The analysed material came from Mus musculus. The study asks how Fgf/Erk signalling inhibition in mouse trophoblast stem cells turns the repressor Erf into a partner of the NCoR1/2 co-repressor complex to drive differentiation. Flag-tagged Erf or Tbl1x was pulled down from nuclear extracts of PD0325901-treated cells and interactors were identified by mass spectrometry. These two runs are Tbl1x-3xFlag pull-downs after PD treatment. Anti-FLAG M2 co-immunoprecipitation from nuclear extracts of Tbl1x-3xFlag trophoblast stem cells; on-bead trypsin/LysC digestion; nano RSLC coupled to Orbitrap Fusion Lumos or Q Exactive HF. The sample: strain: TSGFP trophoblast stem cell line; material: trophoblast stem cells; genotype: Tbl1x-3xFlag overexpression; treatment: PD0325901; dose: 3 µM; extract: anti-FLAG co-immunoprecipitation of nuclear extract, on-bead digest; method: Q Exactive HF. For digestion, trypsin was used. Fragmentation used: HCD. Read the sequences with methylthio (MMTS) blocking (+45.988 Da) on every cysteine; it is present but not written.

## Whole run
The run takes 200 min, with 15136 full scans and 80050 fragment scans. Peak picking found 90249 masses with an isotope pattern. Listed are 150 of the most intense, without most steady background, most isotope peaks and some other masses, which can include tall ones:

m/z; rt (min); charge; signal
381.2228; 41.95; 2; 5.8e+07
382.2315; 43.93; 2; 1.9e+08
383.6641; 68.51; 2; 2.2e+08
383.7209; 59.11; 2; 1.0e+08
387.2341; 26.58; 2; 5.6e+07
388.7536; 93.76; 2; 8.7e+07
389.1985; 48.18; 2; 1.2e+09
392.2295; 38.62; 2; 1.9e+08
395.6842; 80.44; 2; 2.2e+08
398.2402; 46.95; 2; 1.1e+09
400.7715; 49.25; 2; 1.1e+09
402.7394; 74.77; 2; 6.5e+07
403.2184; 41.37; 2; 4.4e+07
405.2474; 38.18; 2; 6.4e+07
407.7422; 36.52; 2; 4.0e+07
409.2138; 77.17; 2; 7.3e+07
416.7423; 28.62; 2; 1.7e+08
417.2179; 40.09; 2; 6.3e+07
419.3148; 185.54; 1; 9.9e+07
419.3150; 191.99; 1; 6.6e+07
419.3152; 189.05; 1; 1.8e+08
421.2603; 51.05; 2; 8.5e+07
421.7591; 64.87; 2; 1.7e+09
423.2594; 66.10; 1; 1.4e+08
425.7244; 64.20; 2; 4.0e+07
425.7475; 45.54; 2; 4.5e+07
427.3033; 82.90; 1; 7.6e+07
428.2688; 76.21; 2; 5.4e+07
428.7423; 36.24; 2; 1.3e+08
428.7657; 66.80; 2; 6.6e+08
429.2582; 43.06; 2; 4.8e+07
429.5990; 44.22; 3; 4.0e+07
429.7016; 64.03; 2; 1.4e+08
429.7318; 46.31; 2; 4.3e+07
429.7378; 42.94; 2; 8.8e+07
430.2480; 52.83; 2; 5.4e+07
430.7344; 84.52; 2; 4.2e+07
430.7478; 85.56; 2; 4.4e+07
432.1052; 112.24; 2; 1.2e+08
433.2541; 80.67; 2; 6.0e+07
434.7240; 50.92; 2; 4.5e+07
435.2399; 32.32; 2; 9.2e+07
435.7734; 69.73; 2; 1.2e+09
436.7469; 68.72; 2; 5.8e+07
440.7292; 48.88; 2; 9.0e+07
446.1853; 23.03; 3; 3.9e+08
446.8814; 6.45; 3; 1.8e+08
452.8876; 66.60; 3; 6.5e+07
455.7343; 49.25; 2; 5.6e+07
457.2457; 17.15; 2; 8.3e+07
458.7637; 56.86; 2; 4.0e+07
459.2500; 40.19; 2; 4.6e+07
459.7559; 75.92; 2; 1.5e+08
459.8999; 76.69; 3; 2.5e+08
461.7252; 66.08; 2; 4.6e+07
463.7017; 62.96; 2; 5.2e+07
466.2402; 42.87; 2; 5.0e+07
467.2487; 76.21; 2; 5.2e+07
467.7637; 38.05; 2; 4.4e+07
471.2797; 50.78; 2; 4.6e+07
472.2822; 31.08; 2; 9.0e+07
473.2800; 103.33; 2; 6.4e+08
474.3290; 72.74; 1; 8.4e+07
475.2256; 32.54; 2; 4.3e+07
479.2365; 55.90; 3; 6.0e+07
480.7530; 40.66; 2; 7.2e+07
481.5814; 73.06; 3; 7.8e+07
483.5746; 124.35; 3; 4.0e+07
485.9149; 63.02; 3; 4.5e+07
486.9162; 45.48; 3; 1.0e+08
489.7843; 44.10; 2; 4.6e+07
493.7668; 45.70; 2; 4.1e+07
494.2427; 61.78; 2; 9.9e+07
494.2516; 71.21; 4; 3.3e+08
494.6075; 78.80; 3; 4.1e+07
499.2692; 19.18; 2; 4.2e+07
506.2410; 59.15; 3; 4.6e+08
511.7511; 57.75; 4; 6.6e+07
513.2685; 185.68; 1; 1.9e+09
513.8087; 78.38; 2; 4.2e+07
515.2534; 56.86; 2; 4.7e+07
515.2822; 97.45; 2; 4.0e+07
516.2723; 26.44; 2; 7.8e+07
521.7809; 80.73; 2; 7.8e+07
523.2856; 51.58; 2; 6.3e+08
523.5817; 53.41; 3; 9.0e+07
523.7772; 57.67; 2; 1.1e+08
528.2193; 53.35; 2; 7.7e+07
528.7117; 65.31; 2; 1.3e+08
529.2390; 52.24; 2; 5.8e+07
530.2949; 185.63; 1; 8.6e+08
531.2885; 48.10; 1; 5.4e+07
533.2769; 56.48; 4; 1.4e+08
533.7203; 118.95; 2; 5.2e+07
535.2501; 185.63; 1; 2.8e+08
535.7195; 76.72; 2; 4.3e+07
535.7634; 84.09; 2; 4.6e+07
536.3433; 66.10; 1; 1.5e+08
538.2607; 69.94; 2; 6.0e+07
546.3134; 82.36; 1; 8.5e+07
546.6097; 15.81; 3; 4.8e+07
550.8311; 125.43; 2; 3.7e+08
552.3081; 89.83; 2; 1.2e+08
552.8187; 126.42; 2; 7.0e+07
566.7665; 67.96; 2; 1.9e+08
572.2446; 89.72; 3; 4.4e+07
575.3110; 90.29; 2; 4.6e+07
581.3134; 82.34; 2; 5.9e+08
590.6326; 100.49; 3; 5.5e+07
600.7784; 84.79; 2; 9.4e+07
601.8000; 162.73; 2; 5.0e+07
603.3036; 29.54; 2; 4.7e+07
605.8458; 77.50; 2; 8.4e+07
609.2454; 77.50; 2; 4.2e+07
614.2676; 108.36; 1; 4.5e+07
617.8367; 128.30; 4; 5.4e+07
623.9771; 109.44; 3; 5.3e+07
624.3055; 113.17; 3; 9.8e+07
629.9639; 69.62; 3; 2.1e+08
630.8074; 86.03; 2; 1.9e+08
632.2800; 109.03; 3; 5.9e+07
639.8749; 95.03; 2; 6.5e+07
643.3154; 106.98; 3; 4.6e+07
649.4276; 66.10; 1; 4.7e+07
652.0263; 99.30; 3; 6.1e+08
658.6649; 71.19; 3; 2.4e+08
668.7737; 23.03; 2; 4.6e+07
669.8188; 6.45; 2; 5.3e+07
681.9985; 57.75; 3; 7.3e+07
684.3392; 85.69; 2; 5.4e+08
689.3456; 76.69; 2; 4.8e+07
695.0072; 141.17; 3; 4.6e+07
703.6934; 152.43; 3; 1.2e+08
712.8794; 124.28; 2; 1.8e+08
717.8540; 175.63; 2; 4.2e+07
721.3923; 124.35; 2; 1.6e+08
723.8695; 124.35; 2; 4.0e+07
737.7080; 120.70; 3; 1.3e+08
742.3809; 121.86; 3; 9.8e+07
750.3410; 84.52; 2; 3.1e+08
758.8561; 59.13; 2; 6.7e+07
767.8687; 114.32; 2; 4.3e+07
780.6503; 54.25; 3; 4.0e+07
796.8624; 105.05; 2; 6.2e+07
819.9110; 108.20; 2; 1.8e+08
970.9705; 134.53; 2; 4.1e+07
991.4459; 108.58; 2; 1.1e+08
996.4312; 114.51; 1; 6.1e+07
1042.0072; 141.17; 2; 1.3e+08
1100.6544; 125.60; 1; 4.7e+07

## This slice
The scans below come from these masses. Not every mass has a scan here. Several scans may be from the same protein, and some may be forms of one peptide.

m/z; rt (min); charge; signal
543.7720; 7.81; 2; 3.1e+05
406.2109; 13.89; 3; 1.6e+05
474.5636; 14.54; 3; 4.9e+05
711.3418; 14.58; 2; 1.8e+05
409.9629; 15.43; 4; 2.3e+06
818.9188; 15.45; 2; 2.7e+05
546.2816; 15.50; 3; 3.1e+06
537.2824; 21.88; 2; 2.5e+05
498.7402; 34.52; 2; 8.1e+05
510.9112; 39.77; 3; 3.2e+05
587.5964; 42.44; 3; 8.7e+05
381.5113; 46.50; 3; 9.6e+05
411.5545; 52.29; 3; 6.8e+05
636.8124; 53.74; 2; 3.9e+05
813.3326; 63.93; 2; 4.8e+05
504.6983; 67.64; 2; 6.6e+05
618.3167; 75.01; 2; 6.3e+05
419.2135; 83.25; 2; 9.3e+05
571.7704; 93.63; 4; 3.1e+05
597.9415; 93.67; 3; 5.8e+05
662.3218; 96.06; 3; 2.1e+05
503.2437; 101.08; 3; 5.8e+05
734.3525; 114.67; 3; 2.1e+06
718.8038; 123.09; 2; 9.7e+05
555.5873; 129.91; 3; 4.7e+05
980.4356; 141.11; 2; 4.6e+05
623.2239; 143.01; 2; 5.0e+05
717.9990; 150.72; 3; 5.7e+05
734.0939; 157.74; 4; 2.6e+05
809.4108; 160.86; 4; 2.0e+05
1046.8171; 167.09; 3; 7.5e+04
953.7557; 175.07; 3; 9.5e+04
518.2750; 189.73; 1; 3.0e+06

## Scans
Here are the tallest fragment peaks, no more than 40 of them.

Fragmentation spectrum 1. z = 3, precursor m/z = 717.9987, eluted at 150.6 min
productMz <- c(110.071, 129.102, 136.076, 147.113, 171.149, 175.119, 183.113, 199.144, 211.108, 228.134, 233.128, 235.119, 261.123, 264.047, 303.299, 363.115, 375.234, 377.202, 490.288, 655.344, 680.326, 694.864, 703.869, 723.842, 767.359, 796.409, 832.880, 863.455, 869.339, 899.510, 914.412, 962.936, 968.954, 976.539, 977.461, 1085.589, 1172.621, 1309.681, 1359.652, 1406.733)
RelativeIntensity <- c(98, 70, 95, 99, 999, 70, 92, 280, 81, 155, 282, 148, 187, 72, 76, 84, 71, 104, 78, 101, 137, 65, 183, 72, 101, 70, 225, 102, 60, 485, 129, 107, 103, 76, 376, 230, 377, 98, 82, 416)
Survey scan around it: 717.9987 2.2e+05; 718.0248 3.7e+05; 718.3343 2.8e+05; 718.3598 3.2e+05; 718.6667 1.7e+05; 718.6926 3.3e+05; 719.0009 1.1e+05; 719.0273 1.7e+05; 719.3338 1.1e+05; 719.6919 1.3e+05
Proposed peptide: INPYMSSPCHIEMILTEK [90%]
From: Large ribosomal subunit protein uL22 (Rpl17, Q9CPR4)
Annotated peaks:
ion	m/z
immonium H	110.071
y1-H2O	129.102
immonium Y	136.076
y1	147.113
b2-NH3	211.108
b2	228.134
y3	377.202
y4	490.288
y11^2	680.326
y12^2	723.842
y13^2	767.359
y14^2	832.880
y7	863.455
y15^2	914.412
y16^2	962.936
y8	976.539
y11	1359.652
Likely co-fragmented peptide: VVGGCVANPHSWPWQISLR, charge 3, m/z 718.02; its peaks: y1 175.119, b2 199.144, y3 375.234, y7 899.510, y8 1085.589, y9 1172.621, y10 1309.681, y11 1406.733

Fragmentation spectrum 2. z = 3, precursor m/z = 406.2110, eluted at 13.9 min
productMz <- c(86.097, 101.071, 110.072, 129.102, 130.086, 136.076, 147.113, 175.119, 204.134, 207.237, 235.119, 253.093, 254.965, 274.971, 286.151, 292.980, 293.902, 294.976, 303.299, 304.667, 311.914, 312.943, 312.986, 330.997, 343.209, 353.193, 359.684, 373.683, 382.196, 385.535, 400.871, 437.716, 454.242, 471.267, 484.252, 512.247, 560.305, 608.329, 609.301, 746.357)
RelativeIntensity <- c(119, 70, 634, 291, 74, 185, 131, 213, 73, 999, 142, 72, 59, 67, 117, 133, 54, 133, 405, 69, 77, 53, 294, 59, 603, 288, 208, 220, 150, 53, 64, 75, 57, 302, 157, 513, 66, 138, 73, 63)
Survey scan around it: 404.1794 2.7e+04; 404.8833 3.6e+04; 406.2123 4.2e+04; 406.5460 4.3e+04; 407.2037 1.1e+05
Proposed peptide: REPEPHQPAR [99%]
From: EH domain-binding protein 1 (Ehbp1, Q69ZW3)
Annotated peaks:
ion	m/z
immonium Q	101.071
immonium H	110.072
y1	175.119
PH internal	235.119
b2	286.151
y5^2	304.667
y3	343.209
y6^2	353.193
b6^2	373.683
b7^2	437.716
y4-NH3	454.242
y4	471.267
a4	484.252
b4	512.247
y5	608.329
b5	609.301
b6	746.357

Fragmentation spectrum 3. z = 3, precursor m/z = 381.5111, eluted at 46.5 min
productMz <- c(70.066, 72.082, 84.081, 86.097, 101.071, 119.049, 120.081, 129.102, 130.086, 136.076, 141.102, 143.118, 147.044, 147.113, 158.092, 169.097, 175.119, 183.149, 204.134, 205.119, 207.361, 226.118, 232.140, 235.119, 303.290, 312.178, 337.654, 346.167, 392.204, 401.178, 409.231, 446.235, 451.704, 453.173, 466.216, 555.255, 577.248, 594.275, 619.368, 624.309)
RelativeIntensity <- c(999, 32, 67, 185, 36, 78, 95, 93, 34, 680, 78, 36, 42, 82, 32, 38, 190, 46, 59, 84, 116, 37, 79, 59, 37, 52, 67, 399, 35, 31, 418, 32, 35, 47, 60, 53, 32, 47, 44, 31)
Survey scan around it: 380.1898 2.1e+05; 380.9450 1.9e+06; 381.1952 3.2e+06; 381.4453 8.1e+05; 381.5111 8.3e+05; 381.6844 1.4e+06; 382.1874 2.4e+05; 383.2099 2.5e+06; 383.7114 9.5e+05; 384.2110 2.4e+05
Proposed peptide: GHEEFPVDGR [90%]
From: YLP motif-containing protein 1 (Ylpm1, D3YWX2)
Annotated peaks:
ion	m/z
immonium P	70.066
immonium V	72.082
immonium F	120.081
y1-NH3	158.092
y1	175.119
y2	232.140
y4	446.235
b4	453.173
y8-NH3^2	466.216

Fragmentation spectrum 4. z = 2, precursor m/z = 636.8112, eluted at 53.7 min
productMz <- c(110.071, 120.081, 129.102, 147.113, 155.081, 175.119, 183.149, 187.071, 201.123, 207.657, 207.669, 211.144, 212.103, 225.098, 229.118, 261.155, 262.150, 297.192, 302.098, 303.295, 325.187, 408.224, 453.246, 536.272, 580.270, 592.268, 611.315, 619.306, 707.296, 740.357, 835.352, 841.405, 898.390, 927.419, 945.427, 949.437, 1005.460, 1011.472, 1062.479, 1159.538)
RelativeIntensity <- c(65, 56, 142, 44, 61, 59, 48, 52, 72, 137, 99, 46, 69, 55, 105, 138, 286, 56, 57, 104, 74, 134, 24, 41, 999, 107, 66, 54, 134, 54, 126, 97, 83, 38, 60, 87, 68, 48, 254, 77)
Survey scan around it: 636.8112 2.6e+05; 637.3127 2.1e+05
Proposed peptide: IPGGLQDSQDSR [99%]
From: YLP motif-containing protein 1 (Ylpm1, D3YWX2)
Annotated peaks:
ion	m/z
PG internal	155.081
y1	175.119
a2	183.149
b2	211.144
PGG internal	212.103
y2	262.150
a4	297.192
b4	325.187
PGGLQ internal	453.246
y11^2	580.270
y5	592.268
y6	707.296
y7	835.352
y9	1005.460
b10	1011.472
y10	1062.479
y11	1159.538

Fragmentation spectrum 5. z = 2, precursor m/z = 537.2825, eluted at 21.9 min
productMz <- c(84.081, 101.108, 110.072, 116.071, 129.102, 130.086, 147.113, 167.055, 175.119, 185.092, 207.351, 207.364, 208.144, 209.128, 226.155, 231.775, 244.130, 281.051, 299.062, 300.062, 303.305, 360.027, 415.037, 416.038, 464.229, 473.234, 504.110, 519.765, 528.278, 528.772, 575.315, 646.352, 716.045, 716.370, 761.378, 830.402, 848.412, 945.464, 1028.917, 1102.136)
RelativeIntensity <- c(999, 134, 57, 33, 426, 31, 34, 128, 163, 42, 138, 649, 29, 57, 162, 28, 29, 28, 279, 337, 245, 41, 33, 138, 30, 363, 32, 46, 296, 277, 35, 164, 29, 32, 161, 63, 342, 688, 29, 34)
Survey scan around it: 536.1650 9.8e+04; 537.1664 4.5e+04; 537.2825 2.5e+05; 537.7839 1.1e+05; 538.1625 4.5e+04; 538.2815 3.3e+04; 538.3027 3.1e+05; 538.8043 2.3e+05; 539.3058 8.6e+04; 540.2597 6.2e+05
Proposed peptide: KPSDASAIER [99%]
From: USP6 N-terminal-like protein (Usp6nl, Q80XC3)
Annotated peaks:
ion	m/z
immonium K-NH3	84.081
a1	101.108
y1	175.119
PS internal	185.092
b2-H2O	208.144
b2-NH3	209.128
b2	226.155
y9-H2O^2	464.229
y9^2	473.234
parent-H2O^2	528.278
parent-NH3^2	528.772
y5	575.315
y6	646.352
y7	761.378
y8-H2O	830.402
y8	848.412
y9	945.464

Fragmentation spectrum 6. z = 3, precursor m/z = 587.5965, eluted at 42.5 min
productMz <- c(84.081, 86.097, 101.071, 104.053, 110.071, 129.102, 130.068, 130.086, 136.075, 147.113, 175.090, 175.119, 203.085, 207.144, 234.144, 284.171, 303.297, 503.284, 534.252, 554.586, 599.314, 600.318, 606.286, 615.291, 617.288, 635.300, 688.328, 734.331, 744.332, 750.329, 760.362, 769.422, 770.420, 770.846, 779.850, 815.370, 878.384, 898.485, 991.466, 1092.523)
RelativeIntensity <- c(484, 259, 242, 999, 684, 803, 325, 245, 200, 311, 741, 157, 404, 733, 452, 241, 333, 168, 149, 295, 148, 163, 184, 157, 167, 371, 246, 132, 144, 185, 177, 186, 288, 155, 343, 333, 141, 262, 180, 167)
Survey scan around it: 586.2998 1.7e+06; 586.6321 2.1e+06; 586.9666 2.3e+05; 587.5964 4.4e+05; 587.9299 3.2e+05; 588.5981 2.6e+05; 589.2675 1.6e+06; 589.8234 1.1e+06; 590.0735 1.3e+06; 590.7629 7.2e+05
Proposed peptide: MAAEEHTLQDTGQDSK [99%]
From: Arginine and glutamate rich 1 (Arglu1, A0A140LIS5)
Annotated peaks:
ion	m/z
immonium K-NH3	84.081
immonium L/I	86.097
immonium Q	101.071
immonium M	104.053
immonium H	110.071
y1-H2O	129.102
y1-NH3	130.086
y1	147.113
y3^2	175.090
b2	203.085
y2	234.144
y5	534.252
y11-H2O^2	606.286
y11^2	615.291
y6-H2O	617.288
y6	635.300
y13^2	744.332
y7	750.329
y14-H2O^2	770.846
y14^2	779.850
y15^2	815.370
y8	878.384
y9	991.466
y10	1092.523

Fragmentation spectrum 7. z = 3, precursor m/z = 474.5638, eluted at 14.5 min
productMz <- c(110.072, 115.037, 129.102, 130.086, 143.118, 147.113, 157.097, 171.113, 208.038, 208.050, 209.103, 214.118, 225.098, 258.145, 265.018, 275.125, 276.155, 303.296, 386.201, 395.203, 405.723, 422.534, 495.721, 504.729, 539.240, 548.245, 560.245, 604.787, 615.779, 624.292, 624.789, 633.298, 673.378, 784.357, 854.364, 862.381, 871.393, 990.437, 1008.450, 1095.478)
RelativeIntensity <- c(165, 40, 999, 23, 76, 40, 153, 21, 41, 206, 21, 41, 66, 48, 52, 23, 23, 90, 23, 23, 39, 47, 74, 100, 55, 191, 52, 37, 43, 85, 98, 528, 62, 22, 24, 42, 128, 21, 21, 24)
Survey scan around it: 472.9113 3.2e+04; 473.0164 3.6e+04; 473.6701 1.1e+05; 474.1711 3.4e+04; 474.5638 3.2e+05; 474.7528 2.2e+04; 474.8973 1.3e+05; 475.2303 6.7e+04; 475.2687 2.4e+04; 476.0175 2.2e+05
Proposed peptide: GVGLSHSENHQEK [99%]
From: YLP motif-containing protein 1 (Ylpm1, D3YWX2)
Annotated peaks:
ion	m/z
immonium H	110.072
a2	129.102
y1-NH3	130.086
GL-CO internal	143.118
y1	147.113
b2	157.097
GL internal	171.113
b3	214.118
SH internal	225.098
y2-H2O	258.145
y2	276.155
y3-H2O	386.201
GLSH internal	395.203
y11^3	422.534
y8-H2O^2	495.721
y8^2	504.729
y9-H2O^2	539.240
y9^2	548.245
y10^2	604.787
y11-H2O^2	624.292
y11-NH3^2	624.789
y11^2	633.298
y6	784.357
y7-NH3	854.364
y7	871.393
y8-H2O	990.437
y8	1008.450
y9	1095.478

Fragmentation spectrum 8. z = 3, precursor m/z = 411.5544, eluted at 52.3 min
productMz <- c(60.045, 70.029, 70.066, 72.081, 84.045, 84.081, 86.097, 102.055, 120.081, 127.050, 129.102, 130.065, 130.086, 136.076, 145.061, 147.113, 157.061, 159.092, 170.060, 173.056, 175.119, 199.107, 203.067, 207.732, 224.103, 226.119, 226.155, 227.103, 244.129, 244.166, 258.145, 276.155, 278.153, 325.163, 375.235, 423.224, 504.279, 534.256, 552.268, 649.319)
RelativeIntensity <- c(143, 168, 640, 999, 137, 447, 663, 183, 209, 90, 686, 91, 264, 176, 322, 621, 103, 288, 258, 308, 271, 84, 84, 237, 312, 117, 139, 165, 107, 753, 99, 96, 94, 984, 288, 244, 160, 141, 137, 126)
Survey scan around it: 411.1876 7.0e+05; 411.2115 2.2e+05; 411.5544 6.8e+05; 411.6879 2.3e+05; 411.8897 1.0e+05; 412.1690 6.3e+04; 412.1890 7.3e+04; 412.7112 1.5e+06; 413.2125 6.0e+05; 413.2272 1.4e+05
Proposed peptide: VDKLDASESLR [55%]
From: Clathrin heavy chain 1 (Cltc, Q68FD5), if the peptide is right
Annotated peaks:
ion	m/z
immonium S	60.045
immonium V	72.081
immonium E-H2O	84.045
immonium K-NH3	84.081
immonium L/I	86.097
immonium E	102.055
y1	175.119
y4-NH3^2	244.129
y3	375.235
y4	504.279

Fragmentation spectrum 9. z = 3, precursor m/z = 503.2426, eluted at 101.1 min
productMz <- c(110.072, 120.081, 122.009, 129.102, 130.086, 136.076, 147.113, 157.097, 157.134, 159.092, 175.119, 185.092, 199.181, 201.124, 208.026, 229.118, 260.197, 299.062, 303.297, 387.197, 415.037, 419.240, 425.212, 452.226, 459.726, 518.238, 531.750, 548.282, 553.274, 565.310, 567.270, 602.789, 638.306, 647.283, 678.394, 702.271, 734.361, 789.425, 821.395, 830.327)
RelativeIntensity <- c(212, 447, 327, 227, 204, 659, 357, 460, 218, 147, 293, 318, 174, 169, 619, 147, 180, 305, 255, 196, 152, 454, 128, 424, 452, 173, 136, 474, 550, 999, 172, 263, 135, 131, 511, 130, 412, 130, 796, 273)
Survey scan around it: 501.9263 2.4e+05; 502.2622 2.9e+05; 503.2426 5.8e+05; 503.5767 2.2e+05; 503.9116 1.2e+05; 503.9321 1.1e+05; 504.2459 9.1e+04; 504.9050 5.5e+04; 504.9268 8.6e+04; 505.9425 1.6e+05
Proposed peptide: HSSLAGCQIINYR [99%]
From: Clathrin heavy chain 1 (Cltc, Q68FD5)
Annotated peaks:
ion	m/z
immonium H	110.072
immonium Y	136.076
y1	175.119
b4	425.212
y3	452.226
y4-NH3	548.282
b6	553.274
y4	565.310
y5	678.394
b7	702.271
y6-NH3	789.425
b8	830.327

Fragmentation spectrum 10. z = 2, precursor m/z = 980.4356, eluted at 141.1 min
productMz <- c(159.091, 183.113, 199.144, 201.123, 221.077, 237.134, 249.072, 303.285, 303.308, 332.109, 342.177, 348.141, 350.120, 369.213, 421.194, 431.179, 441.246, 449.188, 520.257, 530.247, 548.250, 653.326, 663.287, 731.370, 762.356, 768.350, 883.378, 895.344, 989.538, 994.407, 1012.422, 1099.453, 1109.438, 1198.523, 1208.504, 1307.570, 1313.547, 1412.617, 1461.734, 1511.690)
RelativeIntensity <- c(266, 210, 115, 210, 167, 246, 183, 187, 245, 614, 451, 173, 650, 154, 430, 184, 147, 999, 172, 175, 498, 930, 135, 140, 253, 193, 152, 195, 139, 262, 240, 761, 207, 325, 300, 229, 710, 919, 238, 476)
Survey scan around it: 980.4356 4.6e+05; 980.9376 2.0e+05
Proposed peptide: VTCVVVDVSEDDPDVHVS [99%]
From: Ig gamma-3 chain C region (P03987)
Annotated peaks:
ion	m/z
b2-H2O	183.113
VV internal	199.144
b2	201.123
CV-CO internal	221.077
VH internal	237.134
CV internal	249.072
b3-H2O	332.109
y3	342.177
CVV internal	348.141
b3	350.120
a4	421.194
b4-H2O	431.179
y4	441.246
b4	449.188
b5-H2O	530.247
y6	653.326
b7	762.356
y7	768.350
y8	883.378
y9-H2O	994.407
y9	1012.422
y10	1099.453
y11	1198.523
y12	1313.547
y13	1412.617
y14	1511.690

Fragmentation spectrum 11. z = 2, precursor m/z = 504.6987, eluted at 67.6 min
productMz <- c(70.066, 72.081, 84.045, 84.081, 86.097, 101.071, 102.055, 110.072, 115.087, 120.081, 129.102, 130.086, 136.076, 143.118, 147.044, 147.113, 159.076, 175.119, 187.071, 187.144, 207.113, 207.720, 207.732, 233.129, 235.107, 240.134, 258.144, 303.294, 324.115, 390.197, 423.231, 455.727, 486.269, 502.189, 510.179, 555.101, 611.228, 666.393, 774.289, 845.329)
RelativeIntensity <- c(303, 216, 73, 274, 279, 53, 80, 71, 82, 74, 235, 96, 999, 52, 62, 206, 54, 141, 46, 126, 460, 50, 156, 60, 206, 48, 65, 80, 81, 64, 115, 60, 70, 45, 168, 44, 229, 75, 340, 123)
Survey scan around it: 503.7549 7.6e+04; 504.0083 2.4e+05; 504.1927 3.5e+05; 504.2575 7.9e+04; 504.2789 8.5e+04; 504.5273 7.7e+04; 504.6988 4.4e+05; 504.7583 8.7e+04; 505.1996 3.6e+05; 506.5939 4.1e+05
Proposed peptide: YAYTGECR [99%]
From: DNA-directed RNA polymerase II subunit RPB2 (Polr2b, Q8CFI7)
Annotated peaks:
ion	m/z
immonium E-H2O	84.045
immonium E	102.055
immonium Y	136.076
TG internal	159.076
y1	175.119
GE internal	187.071
a2	207.113
b2	235.107
y2	324.115
y4	510.179
y5	611.228
y6	774.289
y7	845.329

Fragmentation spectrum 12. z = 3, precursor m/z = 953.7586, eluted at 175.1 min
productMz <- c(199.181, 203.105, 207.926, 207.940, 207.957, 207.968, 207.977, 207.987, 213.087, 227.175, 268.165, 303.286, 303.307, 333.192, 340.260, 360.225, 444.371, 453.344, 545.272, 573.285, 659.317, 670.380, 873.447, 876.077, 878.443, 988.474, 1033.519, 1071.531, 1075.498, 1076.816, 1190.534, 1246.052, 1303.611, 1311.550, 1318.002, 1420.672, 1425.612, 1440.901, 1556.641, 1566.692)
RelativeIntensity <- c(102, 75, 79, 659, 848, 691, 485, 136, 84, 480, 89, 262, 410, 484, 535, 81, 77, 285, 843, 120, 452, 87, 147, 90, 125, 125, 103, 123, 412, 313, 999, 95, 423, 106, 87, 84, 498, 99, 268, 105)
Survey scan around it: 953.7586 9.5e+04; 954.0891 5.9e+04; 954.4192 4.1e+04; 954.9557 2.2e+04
Proposed peptide: VKAEELESFCEGGMLDSDTLNPDWK [99%]
From: SR-related and CTD-associated factor 4 (Scaf4, Q7TSH6)
Annotated peaks:
ion	m/z
PD internal	213.087
y2	333.192
y4	545.272
y5	659.317
b6	670.380
y7	873.447
y8	988.474
b9	1033.519
y9	1075.498
y10	1190.534
y11	1303.611
b11	1311.550
b13	1425.612
b14	1556.641

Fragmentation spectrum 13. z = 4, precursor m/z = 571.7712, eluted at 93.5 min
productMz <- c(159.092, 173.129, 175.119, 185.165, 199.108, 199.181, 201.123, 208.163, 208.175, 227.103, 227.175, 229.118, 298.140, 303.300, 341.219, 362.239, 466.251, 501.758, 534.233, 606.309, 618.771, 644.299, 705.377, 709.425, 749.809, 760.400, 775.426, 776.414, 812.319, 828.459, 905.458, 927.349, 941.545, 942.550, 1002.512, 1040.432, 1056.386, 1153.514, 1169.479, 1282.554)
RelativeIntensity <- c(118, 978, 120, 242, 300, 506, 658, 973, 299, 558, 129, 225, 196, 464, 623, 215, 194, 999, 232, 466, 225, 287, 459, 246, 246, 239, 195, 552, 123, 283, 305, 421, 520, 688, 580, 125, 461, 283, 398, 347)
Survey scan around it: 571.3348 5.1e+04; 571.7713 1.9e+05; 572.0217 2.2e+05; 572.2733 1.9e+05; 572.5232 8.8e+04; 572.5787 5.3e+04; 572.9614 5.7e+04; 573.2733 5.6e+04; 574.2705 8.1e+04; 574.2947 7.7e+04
Proposed peptide: LLDRFDYDDEPEAVEDSKK [99%]
From: SR-related and CTD-associated factor 4 (Scaf4, Q7TSH6)
Annotated peaks:
ion	m/z
a2	199.181
b2	227.175
PEA internal	298.140
y3	362.239
y9^2	501.758
DRFD internal	534.233
y5	606.309
y6	705.377
b6	760.400
y7	776.414
y8	905.458
y9	1002.512
b9	1153.514
b10	1282.554

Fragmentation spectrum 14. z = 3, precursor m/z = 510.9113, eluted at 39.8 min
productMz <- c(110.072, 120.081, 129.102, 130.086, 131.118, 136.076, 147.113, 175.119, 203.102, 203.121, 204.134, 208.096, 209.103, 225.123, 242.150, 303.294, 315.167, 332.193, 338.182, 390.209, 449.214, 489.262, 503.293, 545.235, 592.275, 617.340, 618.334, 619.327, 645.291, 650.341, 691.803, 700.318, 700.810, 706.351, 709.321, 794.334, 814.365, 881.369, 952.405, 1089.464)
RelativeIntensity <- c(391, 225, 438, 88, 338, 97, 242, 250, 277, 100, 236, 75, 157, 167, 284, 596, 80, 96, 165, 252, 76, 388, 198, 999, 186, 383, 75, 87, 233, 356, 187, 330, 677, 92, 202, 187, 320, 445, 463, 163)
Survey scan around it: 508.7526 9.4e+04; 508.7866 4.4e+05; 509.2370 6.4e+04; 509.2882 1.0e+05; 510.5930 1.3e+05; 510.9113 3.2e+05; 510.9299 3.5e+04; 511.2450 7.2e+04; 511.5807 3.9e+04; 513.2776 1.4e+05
Proposed peptide: LQTVHASSDMEQGK [99%]
From: EH domain-binding protein 1 (Ehbp1, Q69ZW3)
Annotated peaks:
ion	m/z
immonium H	110.072
y1-H2O	129.102
y1-NH3	130.086
y1	147.113
y2	204.134
HA internal	209.103
b2-NH3	225.123
b2	242.150
y3-NH3	315.167
y3	332.193
TVH internal	338.182
y10^2	545.235
y5	592.275
y12^2	645.291
y13-H2O^2	700.318
y13-NH3^2	700.810
y13^2	709.321
y7	794.334
y8	881.369
y9	952.405
y10	1089.464
Likely co-fragmented peptide: TEERPSNVNISQR, charge 3, m/z 510.59; its peaks: y1 175.119, y3 390.209, y4 503.293, y5 617.340, b7 814.365

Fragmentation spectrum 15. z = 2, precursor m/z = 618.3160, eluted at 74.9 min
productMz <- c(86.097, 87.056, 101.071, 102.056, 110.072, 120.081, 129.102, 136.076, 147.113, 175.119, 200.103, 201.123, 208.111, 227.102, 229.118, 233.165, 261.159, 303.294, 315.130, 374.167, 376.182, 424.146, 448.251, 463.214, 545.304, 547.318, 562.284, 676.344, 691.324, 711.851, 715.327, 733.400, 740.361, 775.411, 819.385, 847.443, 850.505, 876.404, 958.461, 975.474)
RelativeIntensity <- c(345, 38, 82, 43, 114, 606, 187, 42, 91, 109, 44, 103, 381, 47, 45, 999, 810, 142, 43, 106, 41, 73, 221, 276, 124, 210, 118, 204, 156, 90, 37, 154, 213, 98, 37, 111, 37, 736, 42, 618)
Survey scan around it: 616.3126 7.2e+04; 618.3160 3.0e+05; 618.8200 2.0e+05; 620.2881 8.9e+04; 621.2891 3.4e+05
Proposed peptide: FLVGQEVSDNK [99%]
From: ATR-interacting protein (Atrip, Q8BMG1)
Annotated peaks:
ion	m/z
immonium L/I	86.097
immonium N	87.056
immonium Q	101.071
immonium E	102.056
immonium F	120.081
y1-H2O	129.102
y1	147.113
EV-CO internal	201.123
EV internal	229.118
a2	233.165
b2	261.159
GQE internal	315.130
y3	376.182
y4	463.214
b5	545.304
y5	562.284
y6	691.324
y7	819.385
y8	876.404
b9	975.474

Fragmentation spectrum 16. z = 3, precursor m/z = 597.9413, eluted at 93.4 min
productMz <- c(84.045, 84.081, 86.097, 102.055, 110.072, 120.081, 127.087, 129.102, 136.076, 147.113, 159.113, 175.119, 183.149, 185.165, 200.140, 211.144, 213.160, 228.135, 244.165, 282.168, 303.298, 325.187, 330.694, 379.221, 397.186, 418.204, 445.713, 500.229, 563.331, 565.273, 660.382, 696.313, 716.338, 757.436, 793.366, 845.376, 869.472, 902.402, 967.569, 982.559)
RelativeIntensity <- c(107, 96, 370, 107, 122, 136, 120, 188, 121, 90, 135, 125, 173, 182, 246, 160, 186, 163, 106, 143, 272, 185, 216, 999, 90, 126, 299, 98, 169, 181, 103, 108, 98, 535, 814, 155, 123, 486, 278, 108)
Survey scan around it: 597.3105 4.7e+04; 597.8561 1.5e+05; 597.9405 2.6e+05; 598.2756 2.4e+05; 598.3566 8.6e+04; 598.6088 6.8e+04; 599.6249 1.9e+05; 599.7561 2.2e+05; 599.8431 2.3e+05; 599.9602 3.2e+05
Proposed peptide: SDRPPYEGPPMFGGER [99%]
From: YLP motif-containing protein 1 (Ylpm1, D3YWX2)
Annotated peaks:
ion	m/z
immonium E-H2O	84.045
immonium E	102.055
immonium F	120.081
immonium Y	136.076
y1	175.119
y7^2	397.186
y4	418.204
y8^2	445.713
b9^2	500.229
y5	565.273
y6	696.313
b6	716.338
y7	793.366
b7	845.376
b8	902.402

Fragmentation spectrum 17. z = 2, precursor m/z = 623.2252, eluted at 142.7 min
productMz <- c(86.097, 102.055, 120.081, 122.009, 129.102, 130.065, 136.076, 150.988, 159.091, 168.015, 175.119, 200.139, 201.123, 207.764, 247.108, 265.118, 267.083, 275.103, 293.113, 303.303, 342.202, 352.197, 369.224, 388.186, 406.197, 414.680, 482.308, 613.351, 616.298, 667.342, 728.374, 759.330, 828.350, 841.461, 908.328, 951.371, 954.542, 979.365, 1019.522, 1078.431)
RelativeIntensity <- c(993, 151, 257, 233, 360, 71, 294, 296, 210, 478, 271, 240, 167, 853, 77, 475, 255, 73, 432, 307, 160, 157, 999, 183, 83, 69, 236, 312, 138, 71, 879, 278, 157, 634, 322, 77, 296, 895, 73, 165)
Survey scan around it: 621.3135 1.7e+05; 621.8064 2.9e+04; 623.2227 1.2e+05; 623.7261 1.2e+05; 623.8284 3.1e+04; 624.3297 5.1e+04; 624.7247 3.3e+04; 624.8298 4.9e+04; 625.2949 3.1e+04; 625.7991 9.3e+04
Proposed peptide: unidentified
Seems to contain ions of: EYLLDMIPPR, charge 2, m/z 623.83; its peaks: y1 175.119, b2 293.113, y3 369.224, b3 406.197, y4 482.308, y5 613.351, y6 728.374, y7 841.461, y8 954.542

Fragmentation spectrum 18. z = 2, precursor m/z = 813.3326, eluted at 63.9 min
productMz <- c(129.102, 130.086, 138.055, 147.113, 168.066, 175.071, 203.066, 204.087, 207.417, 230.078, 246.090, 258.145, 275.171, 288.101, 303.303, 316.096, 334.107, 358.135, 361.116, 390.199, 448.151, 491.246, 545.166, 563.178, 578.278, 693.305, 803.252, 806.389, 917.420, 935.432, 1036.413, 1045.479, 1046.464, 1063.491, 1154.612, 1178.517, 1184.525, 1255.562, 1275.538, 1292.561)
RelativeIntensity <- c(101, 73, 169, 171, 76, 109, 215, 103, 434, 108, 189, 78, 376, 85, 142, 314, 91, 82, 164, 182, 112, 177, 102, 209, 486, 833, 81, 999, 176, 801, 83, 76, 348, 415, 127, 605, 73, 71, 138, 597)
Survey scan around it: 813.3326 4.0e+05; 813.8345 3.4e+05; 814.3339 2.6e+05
Proposed peptide: DSMNDQELDSTDGAK [99%]
From: Signal recognition particle subunit SRP54 (Srp54, P14576)
Annotated peaks:
ion	m/z
y1-H2O	129.102
y1-NH3	130.086
y1	147.113
a2	175.071
b2	203.066
ND internal	230.078
MN internal	246.090
y3-NH3	258.145
y3	275.171
b3-H2O	316.096
b3	334.107
NDQ internal	358.135
MND internal	361.116
y4	390.199
b4	448.151
y5	491.246
b5-H2O	545.166
b5	563.178
y6	578.278
y7	693.305
b7-NH3	803.252
y8	806.389
y9-H2O	917.420
y9	935.432
y10-H2O	1045.479
y10-NH3	1046.464
y10	1063.491
y11	1178.517
y12-NH3	1275.538
y12	1292.561

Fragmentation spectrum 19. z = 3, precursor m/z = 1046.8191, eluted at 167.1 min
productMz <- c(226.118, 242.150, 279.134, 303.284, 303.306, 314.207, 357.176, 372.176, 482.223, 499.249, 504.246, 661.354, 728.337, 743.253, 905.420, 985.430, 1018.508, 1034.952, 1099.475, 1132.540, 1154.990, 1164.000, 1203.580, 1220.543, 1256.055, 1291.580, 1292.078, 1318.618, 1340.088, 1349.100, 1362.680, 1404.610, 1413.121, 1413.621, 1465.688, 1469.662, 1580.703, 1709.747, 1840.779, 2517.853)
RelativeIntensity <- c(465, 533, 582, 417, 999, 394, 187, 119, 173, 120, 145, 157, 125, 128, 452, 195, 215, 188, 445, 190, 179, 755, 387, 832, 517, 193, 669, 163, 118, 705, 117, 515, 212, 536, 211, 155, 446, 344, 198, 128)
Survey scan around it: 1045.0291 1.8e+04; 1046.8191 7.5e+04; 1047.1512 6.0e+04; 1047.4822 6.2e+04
Proposed peptide: SLLQDAAIEEVEMEDFDANIEDQKEEK [99%]
From: YLP motif-containing protein 1 (Ylpm1, D3YWX2)
Annotated peaks:
ion	m/z
LQ internal	242.150
b3	314.207
LQD internal	357.176
IEE internal	372.176
y5	661.354
y7	905.420
y16^2	985.430
y8	1018.508
y17^2	1034.952
y18^2	1099.475
y9	1132.540
y19-H2O^2	1154.990
y19^2	1164.000
y10	1203.580
y20^2	1220.543
y21^2	1256.055
y22^2	1291.580
y11	1318.618
y23-H2O^2	1340.088
y23^2	1349.100
y24-NH3^2	1404.610
y24^2	1413.121
y24^2 13C	1413.621
y12	1465.688
y25^2	1469.662
y13	1580.703
y14	1709.747
y15	1840.779

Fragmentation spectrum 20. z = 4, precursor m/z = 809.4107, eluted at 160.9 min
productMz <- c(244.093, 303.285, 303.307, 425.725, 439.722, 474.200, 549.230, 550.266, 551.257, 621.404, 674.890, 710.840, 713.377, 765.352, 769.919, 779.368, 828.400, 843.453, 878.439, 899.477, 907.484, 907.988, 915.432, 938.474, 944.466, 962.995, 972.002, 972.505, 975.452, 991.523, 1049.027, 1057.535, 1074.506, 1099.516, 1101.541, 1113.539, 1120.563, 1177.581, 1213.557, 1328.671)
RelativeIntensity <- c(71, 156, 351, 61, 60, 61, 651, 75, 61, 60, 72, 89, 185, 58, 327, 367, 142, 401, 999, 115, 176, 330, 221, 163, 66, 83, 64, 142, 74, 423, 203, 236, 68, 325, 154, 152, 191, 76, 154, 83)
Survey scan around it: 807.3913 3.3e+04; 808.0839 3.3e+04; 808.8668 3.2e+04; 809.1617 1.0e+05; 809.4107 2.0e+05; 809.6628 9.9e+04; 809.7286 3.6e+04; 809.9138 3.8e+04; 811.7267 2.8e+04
Proposed peptide: unidentified

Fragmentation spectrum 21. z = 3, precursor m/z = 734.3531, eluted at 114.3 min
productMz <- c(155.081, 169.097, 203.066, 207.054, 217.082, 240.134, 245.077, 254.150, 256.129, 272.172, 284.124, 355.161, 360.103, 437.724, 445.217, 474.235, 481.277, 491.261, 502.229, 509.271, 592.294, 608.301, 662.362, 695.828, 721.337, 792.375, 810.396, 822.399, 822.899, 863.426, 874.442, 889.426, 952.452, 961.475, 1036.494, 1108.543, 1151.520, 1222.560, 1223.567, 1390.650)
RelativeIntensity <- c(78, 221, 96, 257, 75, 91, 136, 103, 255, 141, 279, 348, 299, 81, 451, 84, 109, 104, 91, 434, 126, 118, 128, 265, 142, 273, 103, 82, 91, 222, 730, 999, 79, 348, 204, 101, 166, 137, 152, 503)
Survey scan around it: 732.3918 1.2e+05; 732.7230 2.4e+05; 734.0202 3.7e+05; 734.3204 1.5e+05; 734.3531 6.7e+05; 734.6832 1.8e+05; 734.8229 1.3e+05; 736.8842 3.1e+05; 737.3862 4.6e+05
Proposed peptide: DSVPASPGVPAADFPAETEQSK via the M+1 peak [90%]
From: DNA topoisomerase 2-alpha (Top2a, Q01320)
Annotated peaks:
ion	m/z
PG internal	155.081
PA internal	169.097
b2	203.066
PAA internal	240.134
PGV internal	254.150
PAS internal	256.129
b3-H2O	284.124
PAAD internal	355.161
y8^2	445.217
PAADF internal	502.229
PASPGV internal	509.271
y5	592.294
y13^2	695.828
y6	721.337
y7	792.375
b9	810.396
y16^2	822.399
y16^2 13C	822.899
y8	889.426
y9	1036.494
y10	1151.520
y11	1222.560
y11 13C	1223.567
y13	1390.650

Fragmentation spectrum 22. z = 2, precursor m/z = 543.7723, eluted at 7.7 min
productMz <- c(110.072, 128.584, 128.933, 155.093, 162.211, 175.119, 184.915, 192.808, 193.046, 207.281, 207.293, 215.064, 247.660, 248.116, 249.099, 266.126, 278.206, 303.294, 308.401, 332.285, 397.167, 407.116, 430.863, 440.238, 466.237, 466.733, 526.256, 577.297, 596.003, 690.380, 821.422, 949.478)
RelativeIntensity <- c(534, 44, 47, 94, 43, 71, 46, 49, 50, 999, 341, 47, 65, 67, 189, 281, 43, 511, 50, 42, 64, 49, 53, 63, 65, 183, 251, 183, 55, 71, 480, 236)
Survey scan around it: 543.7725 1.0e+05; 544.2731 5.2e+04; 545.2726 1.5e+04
Proposed peptide: HQMIHHQR [99%]
From: YLP motif-containing protein 1 (Ylpm1, D3YWX2)
Annotated peaks:
ion	m/z
immonium H	110.072
y1	175.119
b2-H2O	248.116
b2-NH3	249.099
b2	266.126
b3	397.167
y3	440.238
y7-NH3^2	466.733
y4	577.297
y5	690.380
y6	821.422
y7	949.478

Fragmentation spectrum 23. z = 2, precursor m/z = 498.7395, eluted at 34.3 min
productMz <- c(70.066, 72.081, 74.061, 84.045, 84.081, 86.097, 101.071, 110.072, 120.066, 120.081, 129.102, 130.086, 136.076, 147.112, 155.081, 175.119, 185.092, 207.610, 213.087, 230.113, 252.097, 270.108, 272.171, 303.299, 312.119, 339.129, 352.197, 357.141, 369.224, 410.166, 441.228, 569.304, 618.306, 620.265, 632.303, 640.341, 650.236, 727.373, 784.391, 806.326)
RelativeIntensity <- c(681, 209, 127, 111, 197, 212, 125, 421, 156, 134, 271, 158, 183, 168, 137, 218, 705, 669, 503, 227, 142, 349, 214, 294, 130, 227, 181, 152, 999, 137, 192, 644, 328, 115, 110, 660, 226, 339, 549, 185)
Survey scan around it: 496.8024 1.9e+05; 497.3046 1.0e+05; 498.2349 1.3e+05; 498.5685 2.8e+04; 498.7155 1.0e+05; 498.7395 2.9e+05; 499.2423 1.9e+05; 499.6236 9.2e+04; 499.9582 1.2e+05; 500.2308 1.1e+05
Proposed peptide: DPGSAAEPPR [99%]
From: SR-related and CTD-associated factor 4 (Scaf4, Q7TSH6)
Annotated peaks:
ion	m/z
immonium P	70.066
immonium E-H2O	84.045
PG internal	155.081
y1	175.119
a2	185.092
b2	213.087
SAA internal	230.113
b3-H2O	252.097
b3	270.108
y2	272.171
b4-H2O	339.129
y3-NH3	352.197
b4	357.141
y3	369.224
b5-H2O	410.166
y9^2	441.228
y5	569.304
y6	640.341
y7	727.373
y8	784.391

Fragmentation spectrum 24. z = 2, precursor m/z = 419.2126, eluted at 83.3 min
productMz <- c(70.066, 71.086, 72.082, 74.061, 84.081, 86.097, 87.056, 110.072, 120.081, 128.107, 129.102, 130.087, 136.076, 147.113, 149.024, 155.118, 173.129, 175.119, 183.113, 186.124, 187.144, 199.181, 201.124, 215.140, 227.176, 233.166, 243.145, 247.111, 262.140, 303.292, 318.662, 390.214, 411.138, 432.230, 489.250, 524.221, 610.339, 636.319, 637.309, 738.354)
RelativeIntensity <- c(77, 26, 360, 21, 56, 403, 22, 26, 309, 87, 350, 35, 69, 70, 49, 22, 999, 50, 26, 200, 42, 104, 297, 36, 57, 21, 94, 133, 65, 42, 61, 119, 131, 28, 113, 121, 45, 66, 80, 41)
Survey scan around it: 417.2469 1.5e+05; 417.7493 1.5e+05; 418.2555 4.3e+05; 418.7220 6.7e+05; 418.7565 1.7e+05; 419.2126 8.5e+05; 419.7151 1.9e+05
Proposed peptide: VTILCDK [99%]
From: Polyadenylate-binding protein 2 (Pabpn1, Q8CCS6) (or a close relative)
Annotated peaks:
ion	m/z
immonium V	72.082
immonium T	74.061
immonium K-NH3	84.081
immonium L/I	86.097
y1-H2O	129.102
y1-NH3	130.087
y1	147.113
a2	173.129
b2-H2O	183.113
TI-CO internal	187.144
IL-CO internal	199.181
b2	201.124
TI internal	215.140
IL internal	227.176
y2	262.140
y3	411.138
y4	524.221
y5	637.309
y6	738.354

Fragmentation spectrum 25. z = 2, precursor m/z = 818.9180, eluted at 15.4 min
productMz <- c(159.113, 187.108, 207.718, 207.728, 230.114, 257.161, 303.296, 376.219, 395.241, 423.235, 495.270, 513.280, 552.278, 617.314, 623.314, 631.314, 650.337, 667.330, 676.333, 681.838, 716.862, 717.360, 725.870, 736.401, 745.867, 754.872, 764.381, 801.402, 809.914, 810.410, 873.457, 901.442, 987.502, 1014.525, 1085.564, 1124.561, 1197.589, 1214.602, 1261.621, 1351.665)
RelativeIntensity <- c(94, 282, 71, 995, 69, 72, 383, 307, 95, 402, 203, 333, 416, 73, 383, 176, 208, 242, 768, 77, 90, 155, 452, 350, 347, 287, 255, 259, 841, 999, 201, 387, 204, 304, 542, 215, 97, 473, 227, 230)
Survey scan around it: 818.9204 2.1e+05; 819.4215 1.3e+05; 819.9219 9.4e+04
Proposed peptide: SVVHEALHNHHTQK [99%]
From: Ig gamma-3 chain C region (P03987)
Annotated peaks:
ion	m/z
a2	159.113
b2	187.108
TQ internal	230.114
y2-H2O	257.161
y3	376.219
a4	395.241
b4	423.235
y4-H2O	495.270
y4	513.280
b5	552.278
b6	623.314
b11^2	631.314
y5	650.337
y11-H2O^2	667.330
y11^2	676.333
b12^2	681.838
y12-H2O^2	716.862
y12-NH3^2	717.360
y12^2	725.870
b7	736.401
b13^2	745.867
y6	764.381
parent-H2O^2	809.914
parent-NH3^2	810.410
b8	873.457
y7	901.442
b9	987.502
y8	1014.525
y9	1085.564
b10	1124.561
y10	1214.602
b11	1261.621
y11	1351.665

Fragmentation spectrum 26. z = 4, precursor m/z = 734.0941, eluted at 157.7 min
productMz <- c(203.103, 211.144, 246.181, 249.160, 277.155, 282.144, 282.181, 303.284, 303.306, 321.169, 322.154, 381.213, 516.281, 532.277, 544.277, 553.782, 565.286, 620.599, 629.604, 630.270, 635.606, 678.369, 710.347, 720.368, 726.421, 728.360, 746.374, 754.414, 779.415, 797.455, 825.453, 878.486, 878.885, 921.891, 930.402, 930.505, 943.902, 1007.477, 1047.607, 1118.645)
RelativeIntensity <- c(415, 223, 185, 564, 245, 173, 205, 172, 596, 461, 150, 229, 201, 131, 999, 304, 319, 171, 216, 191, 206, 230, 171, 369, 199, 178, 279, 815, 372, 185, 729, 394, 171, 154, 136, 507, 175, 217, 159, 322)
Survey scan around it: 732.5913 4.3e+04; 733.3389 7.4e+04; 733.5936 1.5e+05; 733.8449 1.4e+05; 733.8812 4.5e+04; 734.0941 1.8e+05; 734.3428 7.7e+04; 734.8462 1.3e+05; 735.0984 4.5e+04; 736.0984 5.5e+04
Proposed peptide: TTTAPSVYPLVPGCSDTSGSSVTLGCLVK via the M+1 peak [60%]
From: Ig gamma-3 chain C region (P03987), if the peptide is right
Annotated peaks:
ion	m/z
b2	203.103
y2	246.181
y5	565.286
y6	678.369
y7	779.415
y8	878.486

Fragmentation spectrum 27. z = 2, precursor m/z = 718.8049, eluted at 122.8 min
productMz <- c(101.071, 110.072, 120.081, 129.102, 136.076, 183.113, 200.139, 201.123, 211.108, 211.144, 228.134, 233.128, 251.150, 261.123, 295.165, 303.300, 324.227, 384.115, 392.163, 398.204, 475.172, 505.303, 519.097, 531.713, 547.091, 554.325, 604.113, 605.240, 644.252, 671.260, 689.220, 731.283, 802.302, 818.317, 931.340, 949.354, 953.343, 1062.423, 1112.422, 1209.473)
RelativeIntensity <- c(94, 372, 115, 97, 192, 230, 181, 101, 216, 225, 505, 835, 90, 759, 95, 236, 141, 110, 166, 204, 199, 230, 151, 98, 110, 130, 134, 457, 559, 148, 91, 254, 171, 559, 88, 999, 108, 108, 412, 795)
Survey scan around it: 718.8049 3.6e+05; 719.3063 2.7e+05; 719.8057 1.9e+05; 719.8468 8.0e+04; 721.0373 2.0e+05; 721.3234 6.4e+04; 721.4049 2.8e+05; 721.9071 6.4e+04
Proposed peptide: INPYMSSPCHIE [99%]
From: Large ribosomal subunit protein uL22 (Rpl17, Q9CPR4)
Annotated peaks:
ion	m/z
immonium H	110.072
immonium Y	136.076
a2	200.139
b2-NH3	211.108
b2	228.134
PY-CO internal	233.128
HI internal	251.150
PY internal	261.123
PCH internal	384.115
PYM internal	392.163
y3	398.204
y10^2	605.240
y5	644.252
y6	731.283
y7	818.317
y8-H2O	931.340
y8	949.354
y9	1112.422
y10	1209.473

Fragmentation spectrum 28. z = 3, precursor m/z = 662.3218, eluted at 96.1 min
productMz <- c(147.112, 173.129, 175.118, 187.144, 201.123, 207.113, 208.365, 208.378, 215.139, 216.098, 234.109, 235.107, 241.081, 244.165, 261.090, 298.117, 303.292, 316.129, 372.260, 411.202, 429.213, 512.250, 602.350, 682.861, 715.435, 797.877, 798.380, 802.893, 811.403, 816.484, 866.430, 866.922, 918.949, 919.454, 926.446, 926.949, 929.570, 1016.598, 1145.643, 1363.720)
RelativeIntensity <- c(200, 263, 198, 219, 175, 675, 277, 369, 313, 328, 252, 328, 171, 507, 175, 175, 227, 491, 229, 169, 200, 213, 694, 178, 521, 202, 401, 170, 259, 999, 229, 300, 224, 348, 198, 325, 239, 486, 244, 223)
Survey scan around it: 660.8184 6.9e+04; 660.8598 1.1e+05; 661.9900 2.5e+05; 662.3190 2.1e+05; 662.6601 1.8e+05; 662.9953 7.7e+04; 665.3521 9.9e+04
Proposed peptide: unassigned

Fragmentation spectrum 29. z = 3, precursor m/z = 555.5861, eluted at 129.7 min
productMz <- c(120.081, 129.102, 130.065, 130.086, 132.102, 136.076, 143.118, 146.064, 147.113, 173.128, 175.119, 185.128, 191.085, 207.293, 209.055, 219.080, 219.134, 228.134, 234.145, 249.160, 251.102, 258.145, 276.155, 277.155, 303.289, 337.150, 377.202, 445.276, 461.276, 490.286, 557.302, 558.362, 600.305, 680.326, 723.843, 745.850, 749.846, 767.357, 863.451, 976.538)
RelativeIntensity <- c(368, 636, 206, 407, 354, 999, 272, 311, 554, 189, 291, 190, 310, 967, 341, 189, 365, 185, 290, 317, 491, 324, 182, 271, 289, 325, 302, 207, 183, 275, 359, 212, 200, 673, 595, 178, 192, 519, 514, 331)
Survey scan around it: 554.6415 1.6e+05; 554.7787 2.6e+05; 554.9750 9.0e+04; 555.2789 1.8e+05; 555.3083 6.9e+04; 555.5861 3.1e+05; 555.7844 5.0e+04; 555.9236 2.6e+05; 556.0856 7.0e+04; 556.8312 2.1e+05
Against scan 1, this peptide measures about 487.24 Da lighter. Shared peaks include scan 1's y1, y3, y4, y7, y8, y11^2, y12^2 and y13^2.
Proposed peptide: MSSPCHIEMILTEK [99%]
From: Large ribosomal subunit protein uL22 (Rpl17, Q9CPR4)
Annotated peaks:
ion	m/z
y1-H2O	129.102
y1-NH3	130.086
y1	147.113
a2	191.085
b2	219.080
y2-H2O	258.145
y2	276.155
y3	377.202
y4	490.286
y9^2	557.302
y11^2	680.326
y12^2	723.843
y13^2	767.357
y7	863.451
y8	976.538

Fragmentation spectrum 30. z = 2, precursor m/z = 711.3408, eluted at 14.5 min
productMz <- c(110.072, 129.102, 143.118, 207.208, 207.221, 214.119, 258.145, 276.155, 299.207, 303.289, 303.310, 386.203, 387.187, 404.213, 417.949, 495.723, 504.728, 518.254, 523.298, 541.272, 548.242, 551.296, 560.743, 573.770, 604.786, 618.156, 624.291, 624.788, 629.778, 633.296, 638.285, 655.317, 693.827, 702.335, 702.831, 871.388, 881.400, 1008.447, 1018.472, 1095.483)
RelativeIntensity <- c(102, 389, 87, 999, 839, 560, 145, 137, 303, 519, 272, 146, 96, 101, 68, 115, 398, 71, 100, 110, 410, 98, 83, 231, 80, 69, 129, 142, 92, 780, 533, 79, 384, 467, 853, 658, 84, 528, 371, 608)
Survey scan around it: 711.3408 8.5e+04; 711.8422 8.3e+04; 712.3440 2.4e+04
Same neutral mass as scan 7, at another charge and at about the same time. Recurring here: scan 7's y2, y7, y8, y8^2, y9, y9^2, y10^2 and y11^2.
Proposed peptide: GVGLSHSENHQEK [99%]
From: YLP motif-containing protein 1 (Ylpm1, D3YWX2)
Annotated peaks:
ion	m/z
immonium H	110.072
a2	129.102
b3	214.119
y2-H2O	258.145
y2	276.155
y3-H2O	386.203
y3-NH3	387.187
y3	404.213
y8-H2O^2	495.723
y8^2	504.728
a6	523.298
y4	541.272
y9^2	548.242
b6	551.296
b11^2	573.770
y10^2	604.786
y11-H2O^2	624.291
y11-NH3^2	624.788
b12-NH3^2	629.778
y11^2	633.296
b12^2	638.285
y5	655.317
parent-H2O^2	702.335
parent-NH3^2	702.831
y7	871.388
y8	1008.447
b10	1018.472
y9	1095.483

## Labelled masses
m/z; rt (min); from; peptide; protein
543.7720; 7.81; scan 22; HQMIHHQR; Ylpm1
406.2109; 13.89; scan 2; REPEPHQPAR; Ehbp1
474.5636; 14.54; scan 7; GVGLSHSENHQEK; Ylpm1
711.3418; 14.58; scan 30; GVGLSHSENHQEK; Ylpm1
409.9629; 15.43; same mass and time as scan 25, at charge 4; SVVHEALHNHHTQK; Ig gamma-3 chain C region (P03987)
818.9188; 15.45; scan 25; SVVHEALHNHHTQK; Ig gamma-3 chain C region (P03987)
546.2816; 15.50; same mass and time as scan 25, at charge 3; SVVHEALHNHHTQK; Ig gamma-3 chain C region (P03987)
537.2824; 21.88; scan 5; KPSDASAIER; Usp6nl
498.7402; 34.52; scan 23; DPGSAAEPPR; Scaf4
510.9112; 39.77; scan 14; LQTVHASSDMEQGK; Ehbp1
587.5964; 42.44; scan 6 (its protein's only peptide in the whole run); MAAEEHTLQDTGQDSK; Arglu1 (rests on one peptide)
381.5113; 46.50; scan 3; GHEEFPVDGR; Ylpm1
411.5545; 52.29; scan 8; VDKLDASESLR (uncertain); Cltc, if the peptide is right
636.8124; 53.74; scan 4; IPGGLQDSQDSR; Ylpm1
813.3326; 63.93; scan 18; DSMNDQELDSTDGAK; Srp54
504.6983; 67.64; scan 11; YAYTGECR; Polr2b
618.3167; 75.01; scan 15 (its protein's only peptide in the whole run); FLVGQEVSDNK; Atrip (rests on one peptide)
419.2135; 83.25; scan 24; VTILCDK; Pabpn1 (or a close relative)
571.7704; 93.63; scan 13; LLDRFDYDDEPEAVEDSKK; Scaf4
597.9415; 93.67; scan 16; SDRPPYEGPPMFGGER; Ylpm1
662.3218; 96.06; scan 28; not assigned; -
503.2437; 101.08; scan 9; HSSLAGCQIINYR; Cltc
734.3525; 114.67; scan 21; DSVPASPGVPAADFPAETEQSK via the M+1 peak; Top2a
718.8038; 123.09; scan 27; INPYMSSPCHIE; Rpl17
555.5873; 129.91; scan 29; MSSPCHIEMILTEK; Rpl17
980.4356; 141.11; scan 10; VTCVVVDVSEDDPDVHVS; Ig gamma-3 chain C region (P03987)
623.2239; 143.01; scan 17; not assigned; -
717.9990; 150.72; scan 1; INPYMSSPCHIEMILTEK; Rpl17
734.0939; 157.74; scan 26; TTTAPSVYPLVPGCSDTSGSSVTLGCLVK via the M+1 peak (uncertain); Ig gamma-3 chain C region (P03987), if the peptide is right
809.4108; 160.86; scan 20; not assigned; -
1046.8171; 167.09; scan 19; SLLQDAAIEEVEMEDFDANIEDQKEEK; Ylpm1
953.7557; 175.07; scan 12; VKAEELESFCEGGMLDSDTLNPDWK; Scaf4
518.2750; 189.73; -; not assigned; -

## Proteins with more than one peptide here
- Scans 1, 27 and 29: 3 peptides of Large ribosomal subunit protein uL22 (Rpl17, Q9CPR4). These scans cover residues 136-153 of its 184 residues.
- Scans 2 and 14: 2 peptides of EH domain-binding protein 1 (Ehbp1, Q69ZW3). These scans cover residues 603-612 and 728-741 of its 1231 residues.
- Scans 3, 4, 7, 16, 19, 22 and 30: 6 peptides of YLP motif-containing protein 1 (Ylpm1, D3YWX2). These scans cover residues 126-133, 982-994, 1089-1100, 1195-1204, 1763-1778 and 1994-2020 of its 2139 residues.
- Scans 10 and 25: 2 peptides of Ig gamma-3 chain C region (P03987). These scans cover residues 141-158 and 308-321 of its 398 residues. Scan 26 may belong here too.
- Scans 12, 13 and 23: 3 peptides of SR-related and CTD-associated factor 4 (Scaf4, Q7TSH6). These scans cover residues 251-269, 668-692 and 1174-1183 of its 1183 residues.